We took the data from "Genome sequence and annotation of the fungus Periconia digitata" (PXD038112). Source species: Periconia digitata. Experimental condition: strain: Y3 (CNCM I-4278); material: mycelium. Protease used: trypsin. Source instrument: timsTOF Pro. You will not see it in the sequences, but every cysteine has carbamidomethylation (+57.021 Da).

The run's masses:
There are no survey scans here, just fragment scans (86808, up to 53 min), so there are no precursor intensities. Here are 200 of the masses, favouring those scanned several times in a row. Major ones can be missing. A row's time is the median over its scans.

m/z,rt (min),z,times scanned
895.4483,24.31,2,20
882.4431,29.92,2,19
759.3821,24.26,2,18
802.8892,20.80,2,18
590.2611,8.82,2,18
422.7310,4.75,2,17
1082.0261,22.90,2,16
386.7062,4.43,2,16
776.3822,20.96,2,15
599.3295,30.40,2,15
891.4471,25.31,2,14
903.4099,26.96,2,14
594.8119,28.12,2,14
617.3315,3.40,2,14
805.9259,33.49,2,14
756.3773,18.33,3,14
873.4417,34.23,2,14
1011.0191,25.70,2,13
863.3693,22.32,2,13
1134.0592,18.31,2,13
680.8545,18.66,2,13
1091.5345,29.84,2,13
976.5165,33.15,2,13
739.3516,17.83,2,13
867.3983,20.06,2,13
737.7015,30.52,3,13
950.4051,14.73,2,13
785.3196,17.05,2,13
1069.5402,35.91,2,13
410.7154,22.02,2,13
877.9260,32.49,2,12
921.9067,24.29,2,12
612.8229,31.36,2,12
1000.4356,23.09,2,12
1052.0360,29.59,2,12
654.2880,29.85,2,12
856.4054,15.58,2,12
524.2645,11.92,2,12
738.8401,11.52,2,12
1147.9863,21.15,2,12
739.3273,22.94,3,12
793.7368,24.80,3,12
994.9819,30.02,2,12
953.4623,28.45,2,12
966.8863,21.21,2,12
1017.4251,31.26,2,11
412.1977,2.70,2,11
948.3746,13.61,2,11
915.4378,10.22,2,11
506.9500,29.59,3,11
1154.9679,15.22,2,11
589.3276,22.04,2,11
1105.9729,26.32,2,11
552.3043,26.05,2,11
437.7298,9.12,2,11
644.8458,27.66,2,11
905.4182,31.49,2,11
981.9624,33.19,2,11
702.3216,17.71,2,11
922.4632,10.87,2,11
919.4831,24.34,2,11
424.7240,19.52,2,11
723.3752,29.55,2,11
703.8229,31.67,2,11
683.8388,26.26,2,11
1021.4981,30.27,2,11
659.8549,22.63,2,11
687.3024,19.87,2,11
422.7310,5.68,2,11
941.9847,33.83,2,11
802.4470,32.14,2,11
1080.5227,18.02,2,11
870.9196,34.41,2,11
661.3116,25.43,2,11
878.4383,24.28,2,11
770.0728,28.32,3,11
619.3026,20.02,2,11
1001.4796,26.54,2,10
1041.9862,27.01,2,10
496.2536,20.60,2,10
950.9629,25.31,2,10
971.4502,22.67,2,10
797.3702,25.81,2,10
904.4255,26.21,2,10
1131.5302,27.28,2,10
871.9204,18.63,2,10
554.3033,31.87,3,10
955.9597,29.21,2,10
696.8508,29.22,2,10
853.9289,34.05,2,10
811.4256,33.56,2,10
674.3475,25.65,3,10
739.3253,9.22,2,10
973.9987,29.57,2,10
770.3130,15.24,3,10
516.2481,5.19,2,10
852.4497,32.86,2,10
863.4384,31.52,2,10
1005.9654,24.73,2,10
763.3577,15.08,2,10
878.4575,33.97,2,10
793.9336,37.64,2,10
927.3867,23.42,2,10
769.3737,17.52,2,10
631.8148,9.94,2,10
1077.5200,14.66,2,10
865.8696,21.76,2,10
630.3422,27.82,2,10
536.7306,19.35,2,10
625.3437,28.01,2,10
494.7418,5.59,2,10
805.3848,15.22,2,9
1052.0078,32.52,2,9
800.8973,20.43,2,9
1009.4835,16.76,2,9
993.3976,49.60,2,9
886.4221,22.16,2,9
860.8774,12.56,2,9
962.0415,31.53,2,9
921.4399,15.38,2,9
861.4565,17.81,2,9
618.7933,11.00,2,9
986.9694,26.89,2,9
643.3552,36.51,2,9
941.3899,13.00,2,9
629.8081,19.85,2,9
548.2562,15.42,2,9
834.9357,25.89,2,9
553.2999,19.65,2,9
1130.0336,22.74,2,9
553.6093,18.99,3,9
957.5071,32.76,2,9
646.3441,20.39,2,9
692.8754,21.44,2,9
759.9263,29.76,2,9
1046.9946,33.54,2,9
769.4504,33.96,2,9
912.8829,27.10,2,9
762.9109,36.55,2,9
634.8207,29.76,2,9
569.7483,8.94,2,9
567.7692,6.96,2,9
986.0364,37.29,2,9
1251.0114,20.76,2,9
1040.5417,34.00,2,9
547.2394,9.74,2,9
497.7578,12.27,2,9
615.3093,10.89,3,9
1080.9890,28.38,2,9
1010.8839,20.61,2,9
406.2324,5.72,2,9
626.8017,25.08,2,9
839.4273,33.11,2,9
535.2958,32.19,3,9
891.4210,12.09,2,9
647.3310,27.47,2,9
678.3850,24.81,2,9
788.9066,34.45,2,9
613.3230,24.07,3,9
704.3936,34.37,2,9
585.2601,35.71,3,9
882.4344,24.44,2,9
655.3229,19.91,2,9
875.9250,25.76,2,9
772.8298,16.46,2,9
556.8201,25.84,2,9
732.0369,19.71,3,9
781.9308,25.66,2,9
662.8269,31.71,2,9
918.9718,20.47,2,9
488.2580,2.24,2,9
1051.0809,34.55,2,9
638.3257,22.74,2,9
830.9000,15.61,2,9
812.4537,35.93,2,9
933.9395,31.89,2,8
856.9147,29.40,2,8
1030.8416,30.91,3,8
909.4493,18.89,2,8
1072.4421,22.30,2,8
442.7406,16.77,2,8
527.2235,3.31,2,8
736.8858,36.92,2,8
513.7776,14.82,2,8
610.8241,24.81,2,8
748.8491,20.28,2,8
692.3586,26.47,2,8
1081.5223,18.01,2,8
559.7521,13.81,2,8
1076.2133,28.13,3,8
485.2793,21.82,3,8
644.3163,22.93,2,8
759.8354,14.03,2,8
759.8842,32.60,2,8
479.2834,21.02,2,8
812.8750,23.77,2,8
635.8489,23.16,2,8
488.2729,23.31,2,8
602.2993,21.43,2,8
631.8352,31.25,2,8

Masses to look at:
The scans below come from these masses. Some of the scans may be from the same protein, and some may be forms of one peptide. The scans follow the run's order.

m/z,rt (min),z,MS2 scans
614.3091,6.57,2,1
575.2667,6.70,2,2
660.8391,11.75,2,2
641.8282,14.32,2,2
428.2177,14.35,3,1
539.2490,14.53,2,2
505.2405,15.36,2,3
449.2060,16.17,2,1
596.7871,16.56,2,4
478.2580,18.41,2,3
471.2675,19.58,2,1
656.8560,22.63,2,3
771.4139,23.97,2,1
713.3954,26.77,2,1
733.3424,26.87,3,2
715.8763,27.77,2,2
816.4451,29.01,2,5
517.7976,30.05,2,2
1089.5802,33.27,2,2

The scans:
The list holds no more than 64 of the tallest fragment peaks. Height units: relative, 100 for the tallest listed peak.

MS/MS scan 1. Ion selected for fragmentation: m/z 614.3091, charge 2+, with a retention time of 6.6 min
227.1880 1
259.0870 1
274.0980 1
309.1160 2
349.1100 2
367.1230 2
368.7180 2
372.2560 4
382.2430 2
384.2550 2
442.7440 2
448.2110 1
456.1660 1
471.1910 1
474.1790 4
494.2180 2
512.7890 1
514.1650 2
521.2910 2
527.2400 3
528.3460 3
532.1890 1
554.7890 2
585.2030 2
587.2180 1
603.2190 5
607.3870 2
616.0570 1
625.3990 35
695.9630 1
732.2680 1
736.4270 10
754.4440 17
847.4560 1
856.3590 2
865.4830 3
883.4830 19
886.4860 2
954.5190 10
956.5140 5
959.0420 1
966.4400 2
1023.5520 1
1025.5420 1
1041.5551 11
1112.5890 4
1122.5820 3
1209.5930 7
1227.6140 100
Rank 1: DASAEEPGVKPK, 0.99
Annotation: [(372.2560, "y_3"), (528.3460, "y_5"), (625.3990, "y_6"), (754.4440, "y_7"), (883.4830, "y_8"), (954.5190, "y_9"), (1041.5551, "y_10"), (521.2910, "y_10++"), (1112.5890, "y_11"), (274.0980, "b_3"), (474.1790, "b_5"), (603.2190, "b_6"), (856.3590, "b_9"), (736.4270, "y_7-H2O"), (368.7180, "y_7-H2O++"), (865.4830, "y_8-H2O"), (1023.5520, "y_10-H2O"), (456.1660, "b_5-H2O"), (585.2030, "b_6-H2O"), (966.4400, "b_10-H2O"), (1227.6140, "p"), (382.2430, "internal-PGVK")]

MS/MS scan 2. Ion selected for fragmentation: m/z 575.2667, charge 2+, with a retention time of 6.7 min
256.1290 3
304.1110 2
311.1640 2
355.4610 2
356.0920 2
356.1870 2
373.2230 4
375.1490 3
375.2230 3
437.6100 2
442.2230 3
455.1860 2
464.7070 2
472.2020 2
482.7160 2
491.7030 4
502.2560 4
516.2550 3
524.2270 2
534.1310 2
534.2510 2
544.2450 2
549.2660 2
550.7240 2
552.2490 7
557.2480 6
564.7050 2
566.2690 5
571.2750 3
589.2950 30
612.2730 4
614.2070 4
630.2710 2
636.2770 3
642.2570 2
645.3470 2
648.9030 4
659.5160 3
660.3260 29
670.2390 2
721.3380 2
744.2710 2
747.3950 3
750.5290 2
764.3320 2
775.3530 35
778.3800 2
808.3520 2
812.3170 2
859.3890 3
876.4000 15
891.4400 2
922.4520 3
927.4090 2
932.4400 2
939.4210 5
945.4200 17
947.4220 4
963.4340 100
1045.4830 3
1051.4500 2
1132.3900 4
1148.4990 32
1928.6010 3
Rank 1: SVSTDASEPTR, 0.99
Annotation: [(373.2230, "y_3"), (502.2560, "y_4"), (589.2950, "y_5"), (660.3260, "y_6"), (775.3530, "y_7"), (876.4000, "y_8"), (963.4340, "y_9"), (356.1870, "y_3-NH3"), (571.2750, "y_5-H2O"), (945.4200, "y_9-H2O"), (1045.4830, "y_10-NH3"), (256.1290, "b_3-H2O"), (472.2020, "b_5-H2O"), (630.2710, "b_7-H2O"), (566.2690, "p-H2O++"), (304.1110, "internal-STD"), (375.1490, "internal-STDA")]

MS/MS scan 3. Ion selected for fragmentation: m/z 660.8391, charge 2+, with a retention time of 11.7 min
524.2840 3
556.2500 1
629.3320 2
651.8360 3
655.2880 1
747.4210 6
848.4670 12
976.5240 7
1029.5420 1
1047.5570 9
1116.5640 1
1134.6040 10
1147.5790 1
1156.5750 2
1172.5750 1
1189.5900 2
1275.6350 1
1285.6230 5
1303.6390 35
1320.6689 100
Rank 1: WSAQTTEELKK, 0.99
Annotation: [(747.4210, "y_6"), (848.4670, "y_7"), (976.5240, "y_8"), (1047.5570, "y_9"), (524.2840, "y_9++"), (1029.5420, "y_9-H2O"), (556.2500, "b_5-H2O"), (651.8360, "p-H2O++"), (1320.6689, "p")]

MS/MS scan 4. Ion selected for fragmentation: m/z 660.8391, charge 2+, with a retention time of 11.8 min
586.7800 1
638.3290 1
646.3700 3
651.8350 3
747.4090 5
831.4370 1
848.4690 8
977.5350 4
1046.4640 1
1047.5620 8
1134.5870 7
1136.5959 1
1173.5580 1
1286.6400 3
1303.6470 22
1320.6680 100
Same precursor as scan 3 and at about the same time. The peaks in common include that scan's y_6, y_7 and y_9.
Rank 1: WSAQTTEELKK, 0.99
Annotation: [(646.3700, "y_5"), (747.4090, "y_6"), (848.4690, "y_7"), (1047.5620, "y_9"), (1134.5870, "y_10"), (1046.4640, "b_9"), (831.4370, "y_7-NH3"), (651.8350, "p-H2O++"), (1320.6680, "p")]

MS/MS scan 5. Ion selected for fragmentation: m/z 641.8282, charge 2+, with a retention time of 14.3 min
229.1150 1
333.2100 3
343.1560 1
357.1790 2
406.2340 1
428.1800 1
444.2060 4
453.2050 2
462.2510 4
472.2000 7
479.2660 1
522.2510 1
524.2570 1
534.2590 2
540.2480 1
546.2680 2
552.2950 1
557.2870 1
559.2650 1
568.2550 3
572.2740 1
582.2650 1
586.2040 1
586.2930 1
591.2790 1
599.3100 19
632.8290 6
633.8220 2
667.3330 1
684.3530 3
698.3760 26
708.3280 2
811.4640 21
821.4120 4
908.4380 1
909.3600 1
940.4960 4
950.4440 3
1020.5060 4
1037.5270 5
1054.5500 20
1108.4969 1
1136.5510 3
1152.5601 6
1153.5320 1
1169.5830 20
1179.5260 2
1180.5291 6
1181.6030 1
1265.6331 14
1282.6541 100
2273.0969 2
Rank 1: LDNEIVHESVK, 0.99
Annotation: [(333.2100, "y_3"), (462.2510, "y_4"), (599.3100, "y_5"), (698.3760, "y_6"), (811.4640, "y_7"), (406.2340, "y_7++"), (940.4960, "y_8"), (1054.5500, "y_9"), (1169.5830, "y_10"), (229.1150, "b_2"), (343.1560, "b_3"), (472.2000, "b_4"), (684.3530, "b_6"), (821.4120, "b_7"), (950.4440, "b_8"), (1136.5510, "b_10"), (1037.5270, "y_9-NH3"), (1152.5601, "y_10-NH3"), (568.2550, "b_5-NH3"), (667.3330, "b_6-NH3"), (444.2060, "a_4"), (632.8290, "p-H2O++"), (1282.6541, "p"), (453.2050, "internal-VHES")]

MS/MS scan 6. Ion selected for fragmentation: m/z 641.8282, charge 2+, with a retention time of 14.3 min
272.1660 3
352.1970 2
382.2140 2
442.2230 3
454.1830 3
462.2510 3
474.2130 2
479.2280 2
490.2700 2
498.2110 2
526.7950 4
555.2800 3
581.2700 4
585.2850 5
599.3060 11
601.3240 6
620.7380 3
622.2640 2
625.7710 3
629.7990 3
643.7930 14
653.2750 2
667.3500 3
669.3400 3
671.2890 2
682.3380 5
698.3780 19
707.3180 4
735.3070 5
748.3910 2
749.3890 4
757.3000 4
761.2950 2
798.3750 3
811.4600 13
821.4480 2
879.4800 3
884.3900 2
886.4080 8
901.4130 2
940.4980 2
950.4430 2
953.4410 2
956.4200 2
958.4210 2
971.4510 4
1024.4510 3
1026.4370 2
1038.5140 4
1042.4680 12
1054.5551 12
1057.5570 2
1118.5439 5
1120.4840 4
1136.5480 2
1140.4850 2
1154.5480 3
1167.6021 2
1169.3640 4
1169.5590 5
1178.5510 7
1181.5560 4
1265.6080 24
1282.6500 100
Same precursor as scan 5 and at about the same time. Recurring here: scan 5's b_10, y_4, y_5, y_6, y_7, y_8, y_9 and y_10.
Rank 1: LDNEIVHESVK, 0.99
Annotation: [(462.2510, "y_4"), (599.3060, "y_5"), (698.3780, "y_6"), (811.4600, "y_7"), (940.4980, "y_8"), (1054.5551, "y_9"), (1169.5590, "y_10"), (585.2850, "b_5"), (950.4430, "b_8"), (1136.5480, "b_10"), (454.1830, "b_4-H2O"), (1118.5439, "b_10-H2O"), (1282.6500, "p")]

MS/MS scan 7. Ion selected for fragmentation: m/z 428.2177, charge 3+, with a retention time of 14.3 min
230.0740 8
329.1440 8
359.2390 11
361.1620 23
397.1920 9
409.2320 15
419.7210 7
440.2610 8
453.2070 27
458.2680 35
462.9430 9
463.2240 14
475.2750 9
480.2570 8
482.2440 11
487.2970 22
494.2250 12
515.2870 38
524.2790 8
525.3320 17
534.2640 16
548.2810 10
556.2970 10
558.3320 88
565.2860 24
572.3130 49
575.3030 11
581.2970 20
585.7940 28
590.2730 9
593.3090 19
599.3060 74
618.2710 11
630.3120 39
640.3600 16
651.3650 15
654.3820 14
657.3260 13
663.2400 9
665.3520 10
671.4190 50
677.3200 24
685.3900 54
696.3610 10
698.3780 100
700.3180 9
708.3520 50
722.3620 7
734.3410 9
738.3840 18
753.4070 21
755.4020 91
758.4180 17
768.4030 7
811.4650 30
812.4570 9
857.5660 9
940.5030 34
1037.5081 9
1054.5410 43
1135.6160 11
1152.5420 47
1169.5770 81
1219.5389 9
Same neutral mass as scan 5, in a different charge state and at about the same time. Shared peaks include that scan's y_5, y_6, y_7, y_8, y_9 and y_10.
Rank 1: LDNEIVHESVK, 0.90
Annotation: [(599.3060, "y_5"), (698.3780, "y_6"), (811.4650, "y_7"), (940.5030, "y_8"), (1054.5410, "y_9"), (1169.5770, "y_10"), (1037.5081, "b_9"), (581.2970, "y_5-H2O"), (1152.5420, "y_10-NH3"), (453.2070, "internal-VHES")]

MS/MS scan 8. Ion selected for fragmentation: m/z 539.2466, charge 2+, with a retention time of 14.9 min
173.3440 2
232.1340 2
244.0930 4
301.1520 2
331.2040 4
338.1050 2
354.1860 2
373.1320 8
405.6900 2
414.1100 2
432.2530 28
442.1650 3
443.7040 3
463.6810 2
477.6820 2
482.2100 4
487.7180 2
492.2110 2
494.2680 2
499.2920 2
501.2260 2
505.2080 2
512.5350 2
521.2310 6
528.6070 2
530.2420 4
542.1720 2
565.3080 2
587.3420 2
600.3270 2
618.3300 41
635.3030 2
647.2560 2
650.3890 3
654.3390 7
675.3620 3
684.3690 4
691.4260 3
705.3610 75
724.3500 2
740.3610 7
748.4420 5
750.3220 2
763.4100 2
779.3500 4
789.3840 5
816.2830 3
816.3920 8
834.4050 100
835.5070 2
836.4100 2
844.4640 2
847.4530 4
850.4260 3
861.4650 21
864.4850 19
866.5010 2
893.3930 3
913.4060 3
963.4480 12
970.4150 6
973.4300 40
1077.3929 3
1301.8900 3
Rank 1: NEESWTVGR, 0.99
Annotation: [(331.2040, "y_3"), (432.2530, "y_4"), (618.3300, "y_5"), (705.3610, "y_6"), (834.4050, "y_7"), (963.4480, "y_8"), (244.0930, "b_2"), (373.1320, "b_3"), (600.3270, "y_5-H2O"), (301.1520, "y_5-NH3++"), (816.3920, "y_7-H2O"), (530.2420, "p-H2O++")]

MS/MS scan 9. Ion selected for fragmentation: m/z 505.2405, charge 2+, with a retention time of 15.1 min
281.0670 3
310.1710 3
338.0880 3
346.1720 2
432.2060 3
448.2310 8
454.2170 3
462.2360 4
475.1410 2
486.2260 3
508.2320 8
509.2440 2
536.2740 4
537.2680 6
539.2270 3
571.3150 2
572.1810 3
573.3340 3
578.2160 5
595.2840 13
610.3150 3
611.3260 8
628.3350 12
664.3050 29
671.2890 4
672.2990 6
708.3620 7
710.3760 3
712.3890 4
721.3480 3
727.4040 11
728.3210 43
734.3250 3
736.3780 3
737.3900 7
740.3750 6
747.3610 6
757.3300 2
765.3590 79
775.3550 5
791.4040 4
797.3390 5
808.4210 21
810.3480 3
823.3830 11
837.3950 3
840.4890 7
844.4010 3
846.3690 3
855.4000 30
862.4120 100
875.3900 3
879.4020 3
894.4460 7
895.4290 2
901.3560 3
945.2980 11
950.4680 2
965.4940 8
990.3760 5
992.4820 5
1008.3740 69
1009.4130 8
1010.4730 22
Rank 1: FPTSDSIDK, 0.30
Annotation: [(664.3050, "y_6"), (765.3590, "y_7"), (862.4120, "y_8"), (346.1720, "b_3"), (747.3610, "y_7-H2O"), (844.4010, "y_8-H2O")]

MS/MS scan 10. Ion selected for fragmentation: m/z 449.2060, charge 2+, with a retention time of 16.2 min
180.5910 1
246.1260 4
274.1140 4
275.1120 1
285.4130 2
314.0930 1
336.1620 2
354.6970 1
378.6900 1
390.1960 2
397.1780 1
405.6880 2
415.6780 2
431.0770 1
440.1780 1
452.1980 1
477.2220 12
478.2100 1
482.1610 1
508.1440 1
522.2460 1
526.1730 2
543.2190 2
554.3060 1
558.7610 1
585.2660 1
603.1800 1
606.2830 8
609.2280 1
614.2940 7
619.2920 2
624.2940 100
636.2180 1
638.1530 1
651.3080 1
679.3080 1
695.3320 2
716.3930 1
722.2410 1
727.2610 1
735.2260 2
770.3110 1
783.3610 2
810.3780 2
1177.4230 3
Rank 1: SWFSNEK, 0.99
Annotation: [(390.1960, "y_3"), (477.2220, "y_4"), (624.2940, "y_5"), (810.3780, "y_6"), (405.6880, "y_6++"), (274.1140, "b_2"), (606.2830, "y_5-H2O"), (397.1780, "y_6-NH3++"), (246.1260, "a_2")]

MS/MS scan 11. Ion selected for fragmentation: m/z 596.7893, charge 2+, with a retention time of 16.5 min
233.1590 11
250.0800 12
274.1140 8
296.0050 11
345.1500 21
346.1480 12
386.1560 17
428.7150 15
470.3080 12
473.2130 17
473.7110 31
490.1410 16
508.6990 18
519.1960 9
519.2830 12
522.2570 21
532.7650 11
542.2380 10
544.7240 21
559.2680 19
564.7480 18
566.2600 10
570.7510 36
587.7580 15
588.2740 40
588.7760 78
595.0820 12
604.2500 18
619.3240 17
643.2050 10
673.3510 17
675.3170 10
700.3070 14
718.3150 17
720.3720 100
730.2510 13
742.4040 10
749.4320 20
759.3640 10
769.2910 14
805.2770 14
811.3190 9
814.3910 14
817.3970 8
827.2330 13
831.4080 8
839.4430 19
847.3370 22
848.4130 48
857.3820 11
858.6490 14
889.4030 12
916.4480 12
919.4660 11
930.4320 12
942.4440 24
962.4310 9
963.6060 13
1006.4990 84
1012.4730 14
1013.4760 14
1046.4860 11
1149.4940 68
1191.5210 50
Compared with scan 3, this peptide measures about 128.10 Da lighter. Moved by the same mass: scan 3's y_6 to 619.3240 (y_5 here), y_7 to 720.3720 (y_6 here), y_8 to 848.4130 (y_7 here), y_9 to 919.4660 (y_8 here).
Rank 1: WSAQTTEELK, 0.99
Annotation: [(619.3240, "y_5"), (720.3720, "y_6"), (848.4130, "y_7"), (919.4660, "y_8"), (1006.4990, "y_9"), (274.1140, "b_2"), (345.1500, "b_3"), (473.2130, "b_4"), (675.3170, "b_6"), (1046.4860, "b_9"), (831.4080, "y_7-NH3"), (588.2740, "p-NH3++")]

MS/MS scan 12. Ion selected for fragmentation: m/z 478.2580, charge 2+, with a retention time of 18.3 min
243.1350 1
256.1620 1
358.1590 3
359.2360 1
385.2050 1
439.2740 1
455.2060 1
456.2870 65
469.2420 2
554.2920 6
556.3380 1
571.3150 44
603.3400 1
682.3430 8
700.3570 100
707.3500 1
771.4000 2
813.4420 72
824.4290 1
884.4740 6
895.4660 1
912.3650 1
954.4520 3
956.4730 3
Rank 1: AALEDPALR, 0.99
Annotation: [(359.2360, "y_3"), (456.2870, "y_4"), (571.3150, "y_5"), (700.3570, "y_6"), (813.4420, "y_7"), (884.4740, "y_8"), (256.1620, "b_3"), (385.2050, "b_4"), (554.2920, "y_5-NH3"), (682.3430, "y_6-H2O"), (358.1590, "internal-LED"), (455.2060, "internal-LEDP")]

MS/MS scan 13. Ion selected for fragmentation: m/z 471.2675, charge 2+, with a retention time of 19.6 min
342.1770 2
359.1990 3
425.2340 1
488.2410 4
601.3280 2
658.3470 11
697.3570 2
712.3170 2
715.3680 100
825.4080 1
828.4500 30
Rank 1: ILGGLEPSR, 0.99
Annotation: [(359.1990, "y_3"), (488.2410, "y_4"), (601.3280, "y_5"), (658.3470, "y_6"), (715.3680, "y_7"), (828.4500, "y_8"), (342.1770, "y_3-NH3"), (697.3570, "y_7-H2O")]

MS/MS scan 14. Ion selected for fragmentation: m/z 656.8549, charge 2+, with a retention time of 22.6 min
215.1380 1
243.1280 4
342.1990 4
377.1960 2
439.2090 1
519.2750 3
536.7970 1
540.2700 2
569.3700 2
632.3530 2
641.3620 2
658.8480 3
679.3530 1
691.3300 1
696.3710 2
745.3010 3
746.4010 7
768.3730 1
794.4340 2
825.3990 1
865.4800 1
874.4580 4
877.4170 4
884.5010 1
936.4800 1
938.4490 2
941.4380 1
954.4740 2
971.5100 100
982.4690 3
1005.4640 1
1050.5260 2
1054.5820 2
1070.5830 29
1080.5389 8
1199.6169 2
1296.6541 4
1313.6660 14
Rank 1: IEVPQNLAATEK, 0.99
Annotation: [(377.1960, "y_3"), (519.2750, "y_5"), (632.3530, "y_6"), (746.4010, "y_7"), (874.4580, "y_8"), (971.5100, "y_9"), (1070.5830, "y_10"), (1199.6169, "y_11"), (243.1280, "b_2"), (342.1990, "b_3"), (794.4340, "b_7"), (865.4800, "b_8"), (954.4740, "y_9-NH3"), (215.1380, "a_2")]

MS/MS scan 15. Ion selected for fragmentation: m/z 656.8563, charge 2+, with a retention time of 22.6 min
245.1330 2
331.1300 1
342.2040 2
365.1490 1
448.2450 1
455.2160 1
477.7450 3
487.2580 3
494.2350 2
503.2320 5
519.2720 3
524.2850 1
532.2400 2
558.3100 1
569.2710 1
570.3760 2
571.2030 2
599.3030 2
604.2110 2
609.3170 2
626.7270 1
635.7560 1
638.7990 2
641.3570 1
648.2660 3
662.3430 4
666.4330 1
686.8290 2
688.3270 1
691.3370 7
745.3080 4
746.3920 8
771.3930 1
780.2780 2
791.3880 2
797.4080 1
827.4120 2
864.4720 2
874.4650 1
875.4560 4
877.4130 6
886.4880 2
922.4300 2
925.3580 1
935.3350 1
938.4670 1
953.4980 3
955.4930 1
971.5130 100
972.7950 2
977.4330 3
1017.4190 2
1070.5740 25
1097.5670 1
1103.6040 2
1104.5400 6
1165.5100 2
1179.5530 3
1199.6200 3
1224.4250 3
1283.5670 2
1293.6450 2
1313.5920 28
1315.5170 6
The same precursor as scan 14 and at about the same time. The peaks in common include that scan's b_3, y_5, y_7, y_8, y_9, y_10 and y_11.
Rank 1: IEVPQNLAATEK, 0.99
Annotation: [(448.2450, "y_4"), (519.2720, "y_5"), (746.3920, "y_7"), (874.4650, "y_8"), (971.5130, "y_9"), (1070.5740, "y_10"), (1199.6200, "y_11"), (342.2040, "b_3"), (953.4980, "y_9-H2O"), (477.7450, "y_9-NH3++")]

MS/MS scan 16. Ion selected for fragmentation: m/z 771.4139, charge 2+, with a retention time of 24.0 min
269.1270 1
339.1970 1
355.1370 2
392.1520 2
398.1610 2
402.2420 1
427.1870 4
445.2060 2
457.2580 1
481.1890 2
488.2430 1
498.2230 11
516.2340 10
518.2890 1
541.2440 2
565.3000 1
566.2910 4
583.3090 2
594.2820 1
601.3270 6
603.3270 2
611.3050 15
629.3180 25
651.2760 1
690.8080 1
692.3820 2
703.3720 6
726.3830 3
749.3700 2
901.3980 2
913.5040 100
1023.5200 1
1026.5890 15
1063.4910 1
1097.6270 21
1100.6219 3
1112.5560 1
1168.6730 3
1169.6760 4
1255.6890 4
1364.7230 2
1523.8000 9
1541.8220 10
Rank 1: GTQSAAIPLTAEQVR, 0.99
Annotation: [(402.2420, "y_3"), (703.3720, "y_6"), (913.5040, "y_8"), (457.2580, "y_8++"), (1026.5890, "y_9"), (1097.6270, "y_10"), (1168.6730, "y_11"), (1255.6890, "y_12"), (692.3820, "y_13++"), (445.2060, "b_5"), (516.2340, "b_6"), (629.3180, "b_7"), (726.3830, "b_8"), (269.1270, "b_3-H2O"), (427.1870, "b_5-H2O"), (498.2230, "b_6-H2O"), (611.3050, "b_7-H2O"), (488.2430, "a_6"), (601.3270, "a_7"), (1541.8220, "p"), (1169.6760, "y_11 iso1")]

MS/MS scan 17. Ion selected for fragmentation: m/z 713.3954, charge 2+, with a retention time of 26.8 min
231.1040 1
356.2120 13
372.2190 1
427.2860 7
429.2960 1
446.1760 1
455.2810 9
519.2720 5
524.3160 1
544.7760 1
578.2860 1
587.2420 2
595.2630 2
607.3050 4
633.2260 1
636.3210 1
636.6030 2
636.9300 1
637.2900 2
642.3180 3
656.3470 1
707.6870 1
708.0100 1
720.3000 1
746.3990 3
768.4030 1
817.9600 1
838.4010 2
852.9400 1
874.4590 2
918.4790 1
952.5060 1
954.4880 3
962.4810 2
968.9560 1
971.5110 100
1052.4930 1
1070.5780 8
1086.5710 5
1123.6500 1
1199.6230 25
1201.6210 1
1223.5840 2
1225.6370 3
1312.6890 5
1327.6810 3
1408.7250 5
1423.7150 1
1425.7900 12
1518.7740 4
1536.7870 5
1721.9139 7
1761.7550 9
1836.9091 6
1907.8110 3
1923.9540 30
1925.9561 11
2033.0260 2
Compared with scan 15, the neutral mass is about 113.08 Da heavier. The peaks in common include that scan's y_5, y_7, y_8, y_9, y_10 and y_11. Shifted by that mass: scan 15's b_3 to 455.2810 (b_4 here).
Rank 1: IIEVPQNLAATEK, 0.99
Annotation: [(519.2720, "y_5"), (746.3990, "y_7"), (874.4590, "y_8"), (971.5110, "y_9"), (1070.5780, "y_10"), (1199.6230, "y_11"), (1312.6890, "y_12"), (356.2120, "b_3"), (455.2810, "b_4"), (954.4880, "y_9-NH3"), (427.2860, "a_4"), (1425.7900, "p")]

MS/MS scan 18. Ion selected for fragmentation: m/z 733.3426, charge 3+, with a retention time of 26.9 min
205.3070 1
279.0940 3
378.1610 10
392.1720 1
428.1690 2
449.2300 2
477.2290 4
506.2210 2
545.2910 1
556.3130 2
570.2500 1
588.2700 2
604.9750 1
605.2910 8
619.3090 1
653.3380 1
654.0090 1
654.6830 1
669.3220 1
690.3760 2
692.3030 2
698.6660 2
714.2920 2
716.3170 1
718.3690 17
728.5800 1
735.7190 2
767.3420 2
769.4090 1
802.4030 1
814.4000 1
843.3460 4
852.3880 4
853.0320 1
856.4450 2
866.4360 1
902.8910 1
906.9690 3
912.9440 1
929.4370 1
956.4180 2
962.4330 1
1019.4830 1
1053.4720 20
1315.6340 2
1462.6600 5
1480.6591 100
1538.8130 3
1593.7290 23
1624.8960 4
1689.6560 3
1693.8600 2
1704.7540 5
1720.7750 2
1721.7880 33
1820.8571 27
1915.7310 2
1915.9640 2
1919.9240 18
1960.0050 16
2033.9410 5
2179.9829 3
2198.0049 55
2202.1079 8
Rank 1: YDVVQIPSNEPIEDDHAEK, 0.99
Annotation: [(714.2920, "y_6"), (843.3460, "y_7"), (956.4180, "y_8"), (1053.4720, "y_9"), (692.3030, "y_12++"), (1480.6591, "y_13"), (1593.7290, "y_14"), (1721.7880, "y_15"), (1820.8571, "y_16"), (1919.9240, "y_17"), (279.0940, "b_2"), (378.1610, "b_3"), (477.2290, "b_4"), (605.2910, "b_5"), (718.3690, "b_6"), (1462.6600, "y_13-H2O"), (1704.7540, "y_15-NH3"), (852.3880, "y_15-H2O++"), (588.2700, "b_5-NH3"), (2033.9410, "b_18-H2O"), (690.3760, "a_6"), (2198.0049, "p")]

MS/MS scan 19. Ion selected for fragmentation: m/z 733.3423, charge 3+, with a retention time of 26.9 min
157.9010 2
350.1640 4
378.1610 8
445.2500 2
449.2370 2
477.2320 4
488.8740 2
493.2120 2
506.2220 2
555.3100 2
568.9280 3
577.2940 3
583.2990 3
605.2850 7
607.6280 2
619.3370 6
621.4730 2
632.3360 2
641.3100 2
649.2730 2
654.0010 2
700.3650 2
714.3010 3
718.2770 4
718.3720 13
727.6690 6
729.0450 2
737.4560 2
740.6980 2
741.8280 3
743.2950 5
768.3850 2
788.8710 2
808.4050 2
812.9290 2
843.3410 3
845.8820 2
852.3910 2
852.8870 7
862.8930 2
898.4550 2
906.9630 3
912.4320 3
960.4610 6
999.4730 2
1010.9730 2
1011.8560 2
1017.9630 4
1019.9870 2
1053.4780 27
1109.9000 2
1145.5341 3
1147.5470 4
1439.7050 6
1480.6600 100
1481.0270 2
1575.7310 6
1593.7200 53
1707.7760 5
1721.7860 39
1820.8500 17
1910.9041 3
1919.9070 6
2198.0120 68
The same precursor as scan 18 and at about the same time. Recurring here: scan 18's y_6, y_7, y_9, y_13, y_14, y_15, y_16 and y_17.
Rank 1: YDVVQIPSNEPIEDDHAEK, 0.90
Annotation: [(714.3010, "y_6"), (843.3410, "y_7"), (1053.4780, "y_9"), (1480.6600, "y_13"), (1593.7200, "y_14"), (1721.7860, "y_15"), (1820.8500, "y_16"), (1919.9070, "y_17"), (960.4610, "y_17++"), (1017.9630, "y_18++"), (378.1610, "b_3"), (477.2320, "b_4"), (605.2850, "b_5"), (718.3720, "b_6"), (1145.5341, "b_10"), (1575.7310, "y_14-H2O"), (852.3910, "y_15-H2O++"), (852.8870, "y_15-NH3++"), (700.3650, "b_6-H2O"), (999.4730, "b_9-NH3"), (350.1640, "a_3"), (449.2370, "a_4"), (577.2940, "a_5"), (727.6690, "p-NH3+++"), (2198.0120, "p")]

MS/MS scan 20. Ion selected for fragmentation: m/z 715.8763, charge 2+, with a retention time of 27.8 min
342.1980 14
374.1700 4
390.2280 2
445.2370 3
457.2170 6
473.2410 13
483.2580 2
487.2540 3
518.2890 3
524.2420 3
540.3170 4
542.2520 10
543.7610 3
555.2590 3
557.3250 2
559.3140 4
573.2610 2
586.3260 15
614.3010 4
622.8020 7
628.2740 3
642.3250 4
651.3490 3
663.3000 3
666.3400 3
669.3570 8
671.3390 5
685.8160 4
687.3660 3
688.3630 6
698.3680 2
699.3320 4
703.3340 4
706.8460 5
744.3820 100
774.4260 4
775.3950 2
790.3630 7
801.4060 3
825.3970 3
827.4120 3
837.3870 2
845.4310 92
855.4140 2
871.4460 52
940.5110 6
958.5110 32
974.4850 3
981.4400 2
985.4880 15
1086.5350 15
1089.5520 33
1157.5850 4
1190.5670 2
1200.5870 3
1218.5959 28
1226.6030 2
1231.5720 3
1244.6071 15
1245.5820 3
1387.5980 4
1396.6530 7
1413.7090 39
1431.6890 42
Rank 1: VLEMLTPEQATAK, 0.99
Annotation: [(390.2280, "y_4"), (518.2890, "y_5"), (744.3820, "y_7"), (845.4310, "y_8"), (958.5110, "y_9"), (1089.5520, "y_10"), (1218.5959, "y_11"), (666.3400, "y_12++"), (342.1980, "b_3"), (473.2410, "b_4"), (586.3260, "b_5"), (687.3660, "b_6"), (827.4120, "y_8-H2O"), (940.5110, "y_9-H2O"), (1200.5870, "y_11-H2O"), (669.3570, "b_6-H2O"), (374.1700, "internal-LEM"), (487.2540, "internal-LEML")]

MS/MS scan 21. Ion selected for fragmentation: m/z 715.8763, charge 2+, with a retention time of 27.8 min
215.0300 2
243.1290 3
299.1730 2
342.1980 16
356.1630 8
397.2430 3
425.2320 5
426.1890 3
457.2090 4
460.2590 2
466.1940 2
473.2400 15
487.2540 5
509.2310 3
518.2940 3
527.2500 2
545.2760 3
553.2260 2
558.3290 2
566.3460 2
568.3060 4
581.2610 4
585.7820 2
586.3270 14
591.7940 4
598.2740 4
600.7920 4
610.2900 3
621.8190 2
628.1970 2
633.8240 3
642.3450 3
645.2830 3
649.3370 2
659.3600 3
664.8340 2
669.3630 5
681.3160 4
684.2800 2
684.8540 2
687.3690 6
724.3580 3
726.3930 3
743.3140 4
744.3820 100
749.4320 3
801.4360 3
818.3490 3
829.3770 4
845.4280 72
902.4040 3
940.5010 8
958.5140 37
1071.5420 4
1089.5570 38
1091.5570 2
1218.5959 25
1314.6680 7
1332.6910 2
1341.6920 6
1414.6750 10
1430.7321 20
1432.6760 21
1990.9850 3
The same precursor as scan 20 and at about the same time. Shared peaks include that scan's b_5, b_6, y_5, y_7, y_8, y_9, y_10 and y_11.
Rank 1: VLEMLTPEQATAK, 0.99
Annotation: [(518.2940, "y_5"), (744.3820, "y_7"), (845.4280, "y_8"), (958.5140, "y_9"), (1089.5570, "y_10"), (545.2760, "y_10++"), (1218.5959, "y_11"), (342.1980, "b_3"), (473.2400, "b_4"), (586.3270, "b_5"), (687.3690, "b_6"), (940.5010, "y_9-H2O"), (1071.5420, "y_10-H2O"), (600.7920, "y_11-H2O++"), (1314.6680, "y_12-NH3"), (568.3060, "b_5-H2O"), (669.3630, "b_6-H2O"), (558.3290, "a_5"), (487.2540, "internal-LEML")]

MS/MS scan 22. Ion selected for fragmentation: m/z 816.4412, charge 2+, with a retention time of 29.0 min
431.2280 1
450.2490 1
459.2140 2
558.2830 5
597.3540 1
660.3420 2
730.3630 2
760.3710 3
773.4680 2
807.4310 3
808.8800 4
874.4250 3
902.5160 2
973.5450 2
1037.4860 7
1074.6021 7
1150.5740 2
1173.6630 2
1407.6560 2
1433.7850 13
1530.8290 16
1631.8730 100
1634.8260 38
Rank 1: TPPYVTAEPIITTTK, 0.99
Annotation: [(450.2490, "y_4"), (773.4680, "y_7"), (902.5160, "y_8"), (973.5450, "y_9"), (1074.6021, "y_10"), (1173.6630, "y_11"), (1433.7850, "y_13"), (1530.8290, "y_14"), (459.2140, "b_4"), (558.2830, "b_5"), (730.3630, "b_7"), (660.3420, "y_12-NH3++"), (431.2280, "a_4"), (807.4310, "p-H2O++"), (1631.8730, "p")]

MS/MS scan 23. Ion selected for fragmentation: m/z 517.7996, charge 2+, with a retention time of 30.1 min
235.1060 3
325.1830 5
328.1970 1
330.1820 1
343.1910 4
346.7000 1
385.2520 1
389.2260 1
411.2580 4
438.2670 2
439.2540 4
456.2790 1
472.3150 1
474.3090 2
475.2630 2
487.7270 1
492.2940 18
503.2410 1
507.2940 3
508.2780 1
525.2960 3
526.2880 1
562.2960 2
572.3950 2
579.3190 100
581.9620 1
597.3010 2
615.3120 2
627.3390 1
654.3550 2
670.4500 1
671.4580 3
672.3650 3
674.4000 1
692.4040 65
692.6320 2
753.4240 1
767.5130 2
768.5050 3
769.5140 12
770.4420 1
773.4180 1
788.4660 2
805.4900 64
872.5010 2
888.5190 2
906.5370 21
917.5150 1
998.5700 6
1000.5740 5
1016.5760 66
Rank 1: QTLISFVAR, 0.99
Annotation: [(492.2940, "y_4"), (579.3190, "y_5"), (692.4040, "y_6"), (805.4900, "y_7"), (906.5370, "y_8"), (343.1910, "b_3"), (456.2790, "b_4"), (328.1970, "y_3-NH3"), (475.2630, "y_4-NH3"), (562.2960, "y_5-NH3"), (674.4000, "y_6-H2O"), (788.4660, "y_7-NH3"), (888.5190, "y_8-H2O"), (325.1830, "b_3-H2O"), (438.2670, "b_4-H2O"), (439.2540, "b_4-NH3"), (525.2960, "b_5-H2O"), (526.2880, "b_5-NH3"), (672.3650, "b_6-H2O"), (235.1060, "internal-SF")]

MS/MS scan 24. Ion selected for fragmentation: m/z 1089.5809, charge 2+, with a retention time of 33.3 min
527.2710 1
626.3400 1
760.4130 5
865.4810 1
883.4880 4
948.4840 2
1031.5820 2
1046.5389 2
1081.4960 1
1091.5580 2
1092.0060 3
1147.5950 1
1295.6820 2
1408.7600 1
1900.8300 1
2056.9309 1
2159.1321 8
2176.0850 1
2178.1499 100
Rank 1: ALVVDQGSLYTGTITGSAPLSK, 0.90
Annotation: [(760.4130, "y_8"), (1031.5820, "y_11"), (1295.6820, "y_13"), (1408.7600, "y_14"), (626.3400, "b_6"), (883.4880, "b_9"), (1046.5389, "b_10"), (1147.5950, "b_11"), (865.4810, "b_9-H2O"), (2178.1499, "p")]

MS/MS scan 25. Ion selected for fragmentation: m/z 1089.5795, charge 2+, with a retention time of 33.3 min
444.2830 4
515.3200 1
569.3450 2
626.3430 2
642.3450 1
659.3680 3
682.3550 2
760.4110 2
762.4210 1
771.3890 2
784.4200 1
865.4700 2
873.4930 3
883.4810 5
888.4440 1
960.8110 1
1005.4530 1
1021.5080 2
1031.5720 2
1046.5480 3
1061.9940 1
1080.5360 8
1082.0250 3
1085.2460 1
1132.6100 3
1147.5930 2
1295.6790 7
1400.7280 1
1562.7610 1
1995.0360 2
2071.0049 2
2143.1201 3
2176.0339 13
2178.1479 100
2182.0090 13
Same precursor as scan 24 and at about the same time. Recurring here: that scan's b_6, b_9, b_10, b_11, y_8, y_11 and y_13.
Rank 1: ALVVDQGSLYTGTITGSAPLSK, 0.90
Annotation: [(444.2830, "y_4"), (515.3200, "y_5"), (659.3680, "y_7"), (760.4110, "y_8"), (873.4930, "y_9"), (1031.5720, "y_11"), (1132.6100, "y_12"), (1295.6790, "y_13"), (626.3430, "b_6"), (883.4810, "b_9"), (1046.5480, "b_10"), (1147.5930, "b_11"), (642.3450, "y_7-NH3"), (865.4700, "b_9-H2O"), (1400.7280, "b_14-H2O"), (2178.1479, "p")]

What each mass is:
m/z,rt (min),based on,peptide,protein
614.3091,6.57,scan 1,DASAEEPGVKPK,PPM-type phosphatase domain-containing protein (A0A9W4XXS0)
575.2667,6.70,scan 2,SVSTDASEPTR,PPM-type phosphatase domain-containing protein (A0A9W4XXS0)
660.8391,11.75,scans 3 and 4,WSAQTTEELKK,PPM-type phosphatase domain-containing protein (A0A9W4XXS0)
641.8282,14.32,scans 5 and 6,LDNEIVHESVK,PPM-type phosphatase domain-containing protein (A0A9W4XXS0)
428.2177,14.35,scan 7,LDNEIVHESVK,PPM-type phosphatase domain-containing protein (A0A9W4XXS0)
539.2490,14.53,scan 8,NEESWTVGR,PPM-type phosphatase domain-containing protein (A0A9W4XXS0)
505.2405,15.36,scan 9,FPTSDSIDK (only a guess),"PPM-type phosphatase domain-containing protein (A0A9W4XXS0), if the peptide is right"
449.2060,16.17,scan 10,SWFSNEK,PPM-type phosphatase domain-containing protein (A0A9W4XXS0)
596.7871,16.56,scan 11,WSAQTTEELK,PPM-type phosphatase domain-containing protein (A0A9W4XXS0)
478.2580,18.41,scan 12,AALEDPALR,PPM-type phosphatase domain-containing protein (A0A9W4XXS0)
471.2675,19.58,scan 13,ILGGLEPSR,PPM-type phosphatase domain-containing protein (A0A9W4XXS0)
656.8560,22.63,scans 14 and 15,IEVPQNLAATEK,PPM-type phosphatase domain-containing protein (A0A9W4XXS0)
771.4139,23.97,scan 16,GTQSAAIPLTAEQVR,PPM-type phosphatase domain-containing protein (A0A9W4XXS0)
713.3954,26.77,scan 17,IIEVPQNLAATEK,PPM-type phosphatase domain-containing protein (A0A9W4XXS0)
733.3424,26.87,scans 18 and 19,YDVVQIPSNEPIEDDHAEK,PPM-type phosphatase domain-containing protein (A0A9W4XXS0)
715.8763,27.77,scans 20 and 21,VLEMLTPEQATAK,PPM-type phosphatase domain-containing protein (A0A9W4XXS0)
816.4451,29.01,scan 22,TPPYVTAEPIITTTK,PPM-type phosphatase domain-containing protein (A0A9W4XXS0)
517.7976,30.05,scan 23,QTLISFVAR,PPM-type phosphatase domain-containing protein (A0A9W4XXS0)
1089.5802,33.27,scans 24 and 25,ALVVDQGSLYTGTITGSAPLSK,PPM-type phosphatase domain-containing protein (A0A9W4XXS0)

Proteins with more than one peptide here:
- Scans 1, 2, 3, 4, 5, 6, 7, 8, 10, 11, 12, 13, 14, 15, 16, 17, 18, 19, 20, 21, 22, 23, 24 and 25: 17 peptides of PPM-type phosphatase domain-containing protein (PDIGIT_LOCUS11490, A0A9W4XXS0). These scans cover residues 78-103, 105-126, 135-147, 151-159, 166-197, 224-232, 240-248, 266-276, 369-377, 386-396, 409-423, 475-481 and 578-589 of its 590 residues. Scan 9 may belong here too.